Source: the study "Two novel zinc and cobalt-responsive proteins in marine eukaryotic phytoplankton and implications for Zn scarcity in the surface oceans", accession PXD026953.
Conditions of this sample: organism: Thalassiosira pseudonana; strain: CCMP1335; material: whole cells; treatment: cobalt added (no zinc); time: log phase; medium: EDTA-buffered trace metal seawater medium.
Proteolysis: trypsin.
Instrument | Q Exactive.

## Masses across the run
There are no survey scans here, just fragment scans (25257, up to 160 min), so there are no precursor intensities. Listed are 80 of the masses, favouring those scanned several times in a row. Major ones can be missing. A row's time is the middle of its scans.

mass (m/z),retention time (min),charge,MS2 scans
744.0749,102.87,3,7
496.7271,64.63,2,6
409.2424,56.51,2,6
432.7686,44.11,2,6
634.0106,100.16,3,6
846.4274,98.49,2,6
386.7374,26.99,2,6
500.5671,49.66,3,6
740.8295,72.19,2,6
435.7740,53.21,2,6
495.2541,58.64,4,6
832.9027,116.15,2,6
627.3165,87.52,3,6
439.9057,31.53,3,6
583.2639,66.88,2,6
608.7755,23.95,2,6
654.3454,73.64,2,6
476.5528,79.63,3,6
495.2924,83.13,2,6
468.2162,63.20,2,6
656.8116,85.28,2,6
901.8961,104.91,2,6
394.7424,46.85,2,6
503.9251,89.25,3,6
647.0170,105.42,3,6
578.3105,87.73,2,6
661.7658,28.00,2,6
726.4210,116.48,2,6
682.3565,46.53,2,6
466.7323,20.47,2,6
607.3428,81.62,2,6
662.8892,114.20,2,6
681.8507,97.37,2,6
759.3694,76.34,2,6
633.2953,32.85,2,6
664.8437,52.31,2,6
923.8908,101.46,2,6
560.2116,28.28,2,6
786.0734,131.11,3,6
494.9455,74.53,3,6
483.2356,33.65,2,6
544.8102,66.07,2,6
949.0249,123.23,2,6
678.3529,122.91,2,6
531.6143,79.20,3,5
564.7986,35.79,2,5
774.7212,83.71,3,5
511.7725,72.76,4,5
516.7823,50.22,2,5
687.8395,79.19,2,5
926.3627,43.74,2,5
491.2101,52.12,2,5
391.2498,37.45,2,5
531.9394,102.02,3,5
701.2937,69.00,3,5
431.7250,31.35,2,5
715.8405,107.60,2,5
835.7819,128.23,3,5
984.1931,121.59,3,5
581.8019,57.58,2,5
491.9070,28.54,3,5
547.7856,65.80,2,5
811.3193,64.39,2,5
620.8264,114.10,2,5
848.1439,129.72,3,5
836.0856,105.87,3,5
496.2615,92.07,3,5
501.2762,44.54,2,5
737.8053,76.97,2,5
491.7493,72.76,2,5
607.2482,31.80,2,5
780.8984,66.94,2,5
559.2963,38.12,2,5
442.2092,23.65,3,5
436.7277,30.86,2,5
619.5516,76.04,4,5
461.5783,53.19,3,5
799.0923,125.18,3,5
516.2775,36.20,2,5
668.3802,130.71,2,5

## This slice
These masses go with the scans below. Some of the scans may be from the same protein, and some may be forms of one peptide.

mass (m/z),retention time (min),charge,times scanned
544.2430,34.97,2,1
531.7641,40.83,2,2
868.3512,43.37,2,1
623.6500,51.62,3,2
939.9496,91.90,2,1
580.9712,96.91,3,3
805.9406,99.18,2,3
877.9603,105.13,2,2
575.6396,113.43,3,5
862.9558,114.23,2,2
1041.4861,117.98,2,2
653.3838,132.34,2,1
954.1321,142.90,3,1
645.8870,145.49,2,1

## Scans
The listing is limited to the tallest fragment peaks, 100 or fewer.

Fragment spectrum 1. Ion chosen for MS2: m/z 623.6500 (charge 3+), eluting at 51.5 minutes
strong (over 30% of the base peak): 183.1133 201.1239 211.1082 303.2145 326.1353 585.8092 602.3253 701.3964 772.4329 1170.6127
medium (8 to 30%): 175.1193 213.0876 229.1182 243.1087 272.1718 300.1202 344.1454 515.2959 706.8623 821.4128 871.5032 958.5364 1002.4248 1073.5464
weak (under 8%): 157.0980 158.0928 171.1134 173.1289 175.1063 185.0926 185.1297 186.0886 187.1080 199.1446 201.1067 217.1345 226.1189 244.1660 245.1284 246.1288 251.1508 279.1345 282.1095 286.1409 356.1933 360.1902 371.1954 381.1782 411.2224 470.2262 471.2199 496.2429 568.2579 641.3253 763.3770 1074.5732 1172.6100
Best candidate: EVDLGGQPDSVAVSPDKR (99%)
From: Alkaline phosphatase (THAPSDRAFT_260835, B8BQ67, Thalassiosira pseudonana)
Fragment matches: 201.1239 is a2 | 303.2145 is y2 | 1170.6127 is y11 | 772.4329 is y7 | 602.3253 is y5 | 326.1353 is b3-H2O | 211.1082 is b2-H2O | 585.8092 is y11++ | 701.3964 is y6 | 706.8623 is y14++ | 175.1193 is y1 | 344.1454 is b3 | 229.1182 is b2 | 515.2959 is y4 | 300.1202 is int PDS | 243.1087 is int GGQ | 958.5364 is y9 | 871.5032 is y8 | 213.0876 is int PD | 356.1933 is int LGGQ | 286.1409 is int DLG | 226.1189 is int QP | 185.0926 is int SP | 187.1080 is int SV | 496.2429 is b5-H2O | 470.2262 is int PDSVA | 641.3253 is y12-NH3++ | 282.1095 is int PDS-H2O | 186.0886 is int GQ | 157.0980 is int SP-CO | 158.0928 is y1-NH3 | 171.1134 is int LG

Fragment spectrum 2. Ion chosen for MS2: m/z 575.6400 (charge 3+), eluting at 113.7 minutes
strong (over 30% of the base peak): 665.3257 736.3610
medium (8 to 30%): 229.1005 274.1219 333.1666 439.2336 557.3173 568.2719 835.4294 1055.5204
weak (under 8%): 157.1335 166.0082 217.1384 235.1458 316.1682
Best candidate: AAMLAVLGYVAPETYR (99%)
From: Fucoxanthin-chlorophyll a-c binding protein, plastid (Lhcf11, B8BVI1, Thalassiosira pseudonana)
Fragment matches: 665.3257 is y5 | 736.3610 is y6 | 333.1666 is y5++ | 568.2719 is y4 | 1055.5204 is y9 | 557.3173 is b6 | 274.1219 is b3 | 835.4294 is y7 | 439.2336 is y3 | 316.1682 is int AML

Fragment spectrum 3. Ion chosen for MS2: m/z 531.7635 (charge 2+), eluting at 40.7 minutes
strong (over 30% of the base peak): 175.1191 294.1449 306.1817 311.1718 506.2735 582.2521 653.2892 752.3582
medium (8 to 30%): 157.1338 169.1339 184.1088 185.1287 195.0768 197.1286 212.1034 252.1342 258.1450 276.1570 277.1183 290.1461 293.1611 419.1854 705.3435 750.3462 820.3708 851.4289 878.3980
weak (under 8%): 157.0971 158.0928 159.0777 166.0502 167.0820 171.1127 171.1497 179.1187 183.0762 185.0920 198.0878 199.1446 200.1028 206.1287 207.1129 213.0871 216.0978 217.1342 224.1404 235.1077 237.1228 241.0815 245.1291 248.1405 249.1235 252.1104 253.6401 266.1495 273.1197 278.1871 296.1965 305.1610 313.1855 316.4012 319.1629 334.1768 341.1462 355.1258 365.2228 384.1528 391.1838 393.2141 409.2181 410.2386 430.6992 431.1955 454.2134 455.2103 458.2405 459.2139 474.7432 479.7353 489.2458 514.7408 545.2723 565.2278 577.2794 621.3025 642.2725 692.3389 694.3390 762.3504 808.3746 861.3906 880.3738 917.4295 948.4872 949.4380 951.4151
Best candidate: NPVVAYEDR (99%)
From: Alkaline phosphatase (THAPSDRAFT_260835, B8BQ67, Thalassiosira pseudonana)
Fragment matches: 752.3582 is y6 | 653.2892 is y5 | 175.1191 is y1 | 294.1449 is b3-NH3 | 311.1718 is b3 | 582.2521 is y4 | 851.4289 is y7 | 290.1461 is y2 | 169.1339 is int PV-CO | 195.0768 is b2-NH3 | 212.1034 is b2 | 197.1286 is int PV | 184.1088 is a2 | 293.1611 is b3-H2O | 419.1854 is y3 | 158.0928 is y1-NH3 | 273.1197 is y2-NH3 | 410.2386 is b4 | 334.1768 is int VAY | 565.2278 is y4-NH3 | 207.1129 is int AY-CO | 171.1497 is int VV-CO | 199.1446 is int VV | 393.2141 is b4-NH3 | 948.4872 is y8 | 171.1127 is int VA | 296.1965 is int PVV | 235.1077 is int AY | 474.7432 is y8++
Looks chimeric with: LAQEDPSFR (2+, m/z 531.76): 185.1287 is b2 | 313.1855 is b3 | 409.2181 is y3 | 506.2735 is y4 | 621.3025 is y5 | 750.3462 is y6 | 878.3980 is y7 | 949.4380 is y8

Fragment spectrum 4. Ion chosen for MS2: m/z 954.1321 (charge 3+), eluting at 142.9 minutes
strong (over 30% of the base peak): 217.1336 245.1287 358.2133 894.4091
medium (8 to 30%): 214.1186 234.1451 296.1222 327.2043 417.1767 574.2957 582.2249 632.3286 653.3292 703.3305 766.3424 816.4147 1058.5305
Best candidate: HDSQNLAQPGFDGLDN(deam)LITGLPFLYN (50%); alternatively HDSQNLAQPGFDGLDNLITGLPFLYN picked at isotope +1 (10%); alternatively something else (40%)
Deamidation and a 13C precursor both add about 1 Da.
From: Fucoxanthin-chlorophyll a-c binding protein, plastid (Lhcf11, B8BVI1, Thalassiosira pseudonana), if the peptide is right
Fragment matches, assuming the first: 894.4091 is b8 | 358.2133 is int LPF | 653.3292 is y5 | 296.1222 is y2 | 766.3424 is b7 | 582.2249 is b5 | 417.1767 is int PGFD

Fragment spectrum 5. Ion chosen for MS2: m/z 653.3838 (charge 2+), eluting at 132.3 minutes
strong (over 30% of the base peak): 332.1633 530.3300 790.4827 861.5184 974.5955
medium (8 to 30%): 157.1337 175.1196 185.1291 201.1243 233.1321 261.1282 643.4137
Best candidate: LAM(ox)LAFLELIR (99%)
From: Fucoxanthin-chlorophyll a-c binding protein, plastid (Lhcf11, B8BVI1, Thalassiosira pseudonana)
Fragment matches: 861.5184 is y7 | 790.4827 is y6 | 974.5955 is y8 | 332.1633 is b3 | 530.3300 is y4 | 233.1321 is int M(ox)L-CO | 261.1282 is int M(ox)L | 175.1196 is y1 | 185.1291 is b2 | 157.1337 is a2 | 643.4137 is y5

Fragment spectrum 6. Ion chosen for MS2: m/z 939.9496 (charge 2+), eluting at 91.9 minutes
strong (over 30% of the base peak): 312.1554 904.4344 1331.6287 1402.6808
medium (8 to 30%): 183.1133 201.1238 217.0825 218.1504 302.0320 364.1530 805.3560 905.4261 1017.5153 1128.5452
Best candidate: LSEFAGEQLVDDDLEAK (90%)
From: Calmodulin (THAPSDRAFT_21590, B8BWR8, Thalassiosira pseudonana)
Fragment matches: 1331.6287 is y12 | 312.1554 is b3-H2O | 904.4344 is y8 | 1402.6808 is y13 | 1017.5153 is y9 | 364.1530 is int SEF | 217.0825 is int SE | 1128.5452 is y10-NH3 | 805.3560 is y7 | 201.1238 is b2 | 218.1504 is y2 | 183.1133 is b2-H2O

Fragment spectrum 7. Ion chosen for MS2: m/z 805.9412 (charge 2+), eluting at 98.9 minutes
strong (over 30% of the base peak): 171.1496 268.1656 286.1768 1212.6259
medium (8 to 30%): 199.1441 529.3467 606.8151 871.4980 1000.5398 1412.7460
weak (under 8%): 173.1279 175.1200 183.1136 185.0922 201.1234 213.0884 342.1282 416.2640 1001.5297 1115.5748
Best candidate: VVSLPDELNDIQLR (99%)
From: Alkaline phosphatase (THAPSDRAFT_260835, B8BQ67, Thalassiosira pseudonana)
Fragment matches: 1212.6259 is y10 | 268.1656 is b3-H2O | 286.1768 is b3 | 171.1496 is a2 | 199.1441 is b2 | 1412.7460 is y12 | 606.8151 is y10++ | 529.3467 is y4 | 1000.5398 is y8 | 871.4980 is y7 | 416.2640 is y3 | 1115.5748 is y9 | 201.1234 is int SL | 213.0884 is int PD | 173.1279 is int SL-CO | 342.1282 is int PDE | 175.1200 is y1 | 183.1136 is int SL-H2O | 185.0922 is int PD-CO

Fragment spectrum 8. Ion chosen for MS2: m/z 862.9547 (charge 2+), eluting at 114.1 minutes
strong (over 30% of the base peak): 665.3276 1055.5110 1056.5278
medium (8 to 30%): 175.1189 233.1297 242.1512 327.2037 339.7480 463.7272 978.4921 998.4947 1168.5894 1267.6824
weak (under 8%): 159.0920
Best candidate: AAMLAVLGYVAPETYR (90%)
From: Fucoxanthin-chlorophyll a-c binding protein, plastid (Lhcf11, B8BVI1, Thalassiosira pseudonana)
Fragment matches: 1055.5110 is y9 | 665.3276 is y5 | 1168.5894 is y10 | 1267.6824 is y11 | 998.4947 is y8 | 175.1189 is y1

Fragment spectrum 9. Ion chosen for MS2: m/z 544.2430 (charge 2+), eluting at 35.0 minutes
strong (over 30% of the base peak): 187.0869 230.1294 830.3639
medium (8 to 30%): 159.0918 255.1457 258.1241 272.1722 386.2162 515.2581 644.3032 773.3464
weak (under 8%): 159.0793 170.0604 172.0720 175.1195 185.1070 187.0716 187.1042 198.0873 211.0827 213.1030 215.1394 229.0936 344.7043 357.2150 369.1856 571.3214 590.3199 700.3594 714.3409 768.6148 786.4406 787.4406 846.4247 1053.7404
Best candidate: AWGEEENPR (99%)
From: Alkaline phosphatase (THAPSDRAFT_260835, B8BQ67, Thalassiosira pseudonana)
Fragment matches: 830.3639 is y7 | 230.1294 is a2 | 644.3032 is y5 | 258.1241 is b2 | 159.0918 is imm W | 515.2581 is y4 | 386.2162 is y3 | 272.1722 is y2 | 255.1457 is y2-NH3 | 773.3464 is y6 | 187.0716 is int GE | 175.1195 is y1 | 369.1856 is y3-NH3

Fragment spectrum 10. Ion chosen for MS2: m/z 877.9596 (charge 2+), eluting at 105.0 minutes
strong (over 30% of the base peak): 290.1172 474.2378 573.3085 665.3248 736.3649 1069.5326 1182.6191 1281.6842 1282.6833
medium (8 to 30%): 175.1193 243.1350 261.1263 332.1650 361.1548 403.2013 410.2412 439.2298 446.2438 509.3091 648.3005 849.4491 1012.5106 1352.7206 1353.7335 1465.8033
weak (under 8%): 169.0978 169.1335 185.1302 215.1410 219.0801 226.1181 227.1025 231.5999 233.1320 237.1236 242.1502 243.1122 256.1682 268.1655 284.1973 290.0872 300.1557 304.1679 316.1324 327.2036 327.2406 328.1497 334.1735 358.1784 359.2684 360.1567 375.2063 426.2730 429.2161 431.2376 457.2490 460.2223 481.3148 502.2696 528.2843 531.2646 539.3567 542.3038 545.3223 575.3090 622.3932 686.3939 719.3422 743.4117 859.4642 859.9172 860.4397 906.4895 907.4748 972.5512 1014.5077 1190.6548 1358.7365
Best candidate: no reliable match

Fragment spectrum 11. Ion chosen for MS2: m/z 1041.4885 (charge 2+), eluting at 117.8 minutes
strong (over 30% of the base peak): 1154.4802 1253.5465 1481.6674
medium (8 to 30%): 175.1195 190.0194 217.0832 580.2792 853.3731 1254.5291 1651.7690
Best candidate: LTDTGLDLVWDSADEFER (90%)
From: Alkaline phosphatase (THAPSDRAFT_260835, B8BQ67, Thalassiosira pseudonana)
Fragment matches: 1154.4802 is y9 | 1481.6674 is y12 | 1253.5465 is y10 | 1651.7690 is y14 | 853.3731 is y7 | 175.1195 is y1 | 580.2792 is y4 | 217.0832 is int TD

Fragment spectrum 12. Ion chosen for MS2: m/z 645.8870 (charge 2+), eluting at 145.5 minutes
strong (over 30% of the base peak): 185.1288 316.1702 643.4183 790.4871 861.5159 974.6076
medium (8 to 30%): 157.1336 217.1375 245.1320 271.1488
Best candidate: LAMLAFLELIR picked at isotope +1 (99%)
From: Fucoxanthin-chlorophyll a-c binding protein, plastid (Lhcf11, B8BVI1, Thalassiosira pseudonana)
Fragment matches: 861.5159 is y7 | 974.6076 is y8 | 790.4871 is y6 | 185.1288 is b2 | 643.4183 is y5 | 316.1702 is b3 | 157.1336 is a2 | 245.1320 is int ML | 217.1375 is int ML-CO

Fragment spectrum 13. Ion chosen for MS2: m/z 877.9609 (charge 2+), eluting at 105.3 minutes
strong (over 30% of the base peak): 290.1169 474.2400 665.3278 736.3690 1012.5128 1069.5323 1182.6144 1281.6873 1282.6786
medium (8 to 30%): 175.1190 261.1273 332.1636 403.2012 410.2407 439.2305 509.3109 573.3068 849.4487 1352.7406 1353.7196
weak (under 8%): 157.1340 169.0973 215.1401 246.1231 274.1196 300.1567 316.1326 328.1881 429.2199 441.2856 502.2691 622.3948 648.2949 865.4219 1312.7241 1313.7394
Best candidate: unassigned

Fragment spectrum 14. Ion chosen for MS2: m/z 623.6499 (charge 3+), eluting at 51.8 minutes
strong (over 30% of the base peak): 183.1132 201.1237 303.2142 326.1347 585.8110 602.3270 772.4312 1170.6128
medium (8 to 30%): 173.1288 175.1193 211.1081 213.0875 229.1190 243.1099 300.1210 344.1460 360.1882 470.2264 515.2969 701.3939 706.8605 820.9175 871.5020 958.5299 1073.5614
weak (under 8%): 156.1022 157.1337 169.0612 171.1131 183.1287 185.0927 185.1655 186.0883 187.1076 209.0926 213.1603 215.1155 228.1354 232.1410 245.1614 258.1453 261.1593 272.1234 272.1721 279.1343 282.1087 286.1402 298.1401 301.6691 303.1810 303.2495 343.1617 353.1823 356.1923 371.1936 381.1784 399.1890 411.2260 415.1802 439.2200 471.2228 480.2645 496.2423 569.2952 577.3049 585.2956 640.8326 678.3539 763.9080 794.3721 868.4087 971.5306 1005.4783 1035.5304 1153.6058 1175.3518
The same precursor as scan 1 and at about the same time. Shared peaks include that scan's y5, y6, y7, y8, y9, y11, y11++ and y14++.
Best candidate: EVDLGGQPDSVAVSPDKR (99%)
From: Alkaline phosphatase (THAPSDRAFT_260835, B8BQ67, Thalassiosira pseudonana)
Fragment matches: 201.1237 is a2 | 303.2142 is y2 | 1170.6128 is y11 | 772.4312 is y7 | 602.3270 is y5 | 326.1347 is b3-H2O | 585.8110 is y11++ | 211.1081 is b2-H2O | 706.8605 is y14++ | 701.3939 is y6 | 229.1190 is b2 | 958.5299 is y9 | 175.1193 is y1 | 344.1460 is b3 | 243.1099 is int GGQ | 300.1210 is int PDS | 213.0875 is int PD | 871.5020 is y8 | 515.2969 is y4 | 1073.5614 is y10 | 820.9175 is y16++ | 470.2264 is int PDSVA | 286.1402 is int DLG | 186.0883 is int GQ | 343.1617 is int DLGG | 640.8326 is y12-H2O++ | 399.1890 is int PDSV | 171.1131 is int LG | 282.1087 is int PDS-H2O | 439.2200 is b4-H2O | 496.2423 is b5-H2O | 585.2956 is y5-NH3 | 678.3539 is y13++ | 187.1076 is int SV | 185.0927 is int SP | 569.2952 is int PDSVAV | 258.1453 is int SVA | 301.6691 is y5++ | 356.1923 is int LGGQ | 228.1354 is int LGG

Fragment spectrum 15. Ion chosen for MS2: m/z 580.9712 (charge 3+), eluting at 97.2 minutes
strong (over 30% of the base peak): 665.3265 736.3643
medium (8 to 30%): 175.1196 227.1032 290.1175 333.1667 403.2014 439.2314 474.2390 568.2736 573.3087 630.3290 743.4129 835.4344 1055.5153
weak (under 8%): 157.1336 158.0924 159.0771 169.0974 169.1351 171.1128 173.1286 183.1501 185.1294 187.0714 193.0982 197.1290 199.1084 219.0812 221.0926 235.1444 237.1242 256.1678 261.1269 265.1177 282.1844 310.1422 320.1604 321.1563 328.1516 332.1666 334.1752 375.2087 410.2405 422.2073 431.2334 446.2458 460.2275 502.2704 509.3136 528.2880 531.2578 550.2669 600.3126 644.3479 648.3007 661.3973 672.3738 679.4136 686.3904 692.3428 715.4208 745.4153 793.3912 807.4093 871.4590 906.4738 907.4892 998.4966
Relative to scan 2, the neutral mass is about 15.99 Da heavier. The peaks in common include that scan's y3, y4, y5, y5++, y6, y7 and y9. Moved by the same mass: that scan's b3 to 290.1175, b6 to 573.3087.
Best candidate: AAM(ox)LAVLGYVAPETYR (99%)
From: Fucoxanthin-chlorophyll a-c binding protein, plastid (Lhcf11, B8BVI1, Thalassiosira pseudonana)
Fragment matches: 665.3265 is y5 | 736.3643 is y6 | 743.4129 is b8 | 333.1667 is y5++ | 439.2314 is y3 | 573.3087 is b6 | 835.4344 is y7 | 568.2736 is y4 | 474.2390 is b5 | 290.1175 is b3 | 175.1196 is y1 | 403.2014 is b4 | 1055.5153 is y9 | 227.1032 is int PE | 906.4738 is b9 | 410.2405 is b5-CH4SO | 715.4208 is a8 | 199.1084 is int PE-CO | 332.1666 is int AM(ox)L | 686.3904 is b7 | 328.1516 is int PET | 171.1128 is int AV | 193.0982 is int GY-CO | 648.3007 is y5-NH3 | 237.1242 is int TY-CO | 679.4136 is b8-CH4SO | 550.2669 is y4-H2O | 261.1269 is int M(ox)L | 221.0926 is int GY | 998.4966 is y8 | 431.2334 is int M(ox)LAV | 158.0924 is y1-NH3 | 185.1294 is int LA | 446.2458 is a5 | 375.2087 is a4 | 334.1752 is int LGY | 320.1604 is int GYV | 422.2073 is y3-NH3 | 169.0974 is int AP | 310.1422 is int PET-H2O | 157.1336 is int LA-CO | 321.1563 is y2-NH3 | 265.1177 is int TY | 219.0812 is int AM(ox)

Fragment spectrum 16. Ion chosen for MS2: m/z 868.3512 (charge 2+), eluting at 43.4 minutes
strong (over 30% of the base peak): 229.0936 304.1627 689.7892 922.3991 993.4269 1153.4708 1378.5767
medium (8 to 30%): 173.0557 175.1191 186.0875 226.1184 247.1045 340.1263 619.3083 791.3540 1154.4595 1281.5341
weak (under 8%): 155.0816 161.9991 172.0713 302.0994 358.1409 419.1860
Best candidate: GDGQPGAC(cam)AMGDTVDER (99%)
From: Alkaline phosphatase (THAPSDRAFT_260835, B8BQ67, Thalassiosira pseudonana)
Fragment matches: 1378.5767 is y13 | 689.7892 is y13++ | 304.1627 is y2 | 993.4269 is y9 | 1153.4708 is y10 | 922.3991 is y8 | 1281.5341 is y12 | 791.3540 is y7 | 340.1263 is b4-H2O | 186.0875 is int GQ | 619.3083 is y5 | 175.1191 is y1 | 226.1184 is int QP | 173.0557 is b2 | 419.1860 is y3 | 358.1409 is b4 | 155.0816 is int PG

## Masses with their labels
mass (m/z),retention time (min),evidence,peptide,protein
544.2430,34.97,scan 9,AWGEEENPR,Alkaline phosphatase (B8BQ67)
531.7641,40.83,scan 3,NPVVAYEDR,Alkaline phosphatase (B8BQ67)
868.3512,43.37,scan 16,GDGQPGAC(cam)AMGDTVDER,Alkaline phosphatase (B8BQ67)
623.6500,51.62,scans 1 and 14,EVDLGGQPDSVAVSPDKR,Alkaline phosphatase (B8BQ67)
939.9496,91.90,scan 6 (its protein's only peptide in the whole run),LSEFAGEQLVDDDLEAK,Calmodulin (B8BWR8) (rests on one peptide)
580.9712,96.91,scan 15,AAM(ox)LAVLGYVAPETYR,Lhcf11
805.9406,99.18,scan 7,VVSLPDELNDIQLR,Alkaline phosphatase (B8BQ67)
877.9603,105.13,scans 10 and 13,not assigned,-
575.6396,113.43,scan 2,AAMLAVLGYVAPETYR,Lhcf11
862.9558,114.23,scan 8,AAMLAVLGYVAPETYR,Lhcf11
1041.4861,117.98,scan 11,LTDTGLDLVWDSADEFER,Alkaline phosphatase (B8BQ67)
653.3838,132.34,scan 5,LAM(ox)LAFLELIR,Lhcf11
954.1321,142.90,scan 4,HDSQNLAQPGFDGLDN(deam)LITGLPFLYN (only a guess),"Lhcf11, if the peptide is right"
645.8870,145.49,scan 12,LAMLAFLELIR picked at isotope +1,Lhcf11

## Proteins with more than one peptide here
- Scans 1, 3, 7, 9, 11, 14 and 16: 6 peptides of Alkaline phosphatase (THAPSDRAFT_260835, B8BQ67, Thalassiosira pseudonana). These scans cover residues 61-78, 129-145, 204-212, 389-406, 719-732 and 752-760 of its 956 residues.
- Scans 2, 5, 8, 12 and 15: 2 peptides of Fucoxanthin-chlorophyll a-c binding protein, plastid (Lhcf11, B8BVI1, Thalassiosira pseudonana). These scans cover residues 72-87 and 160-170 of its 196 residues. Scan 4 may belong here too.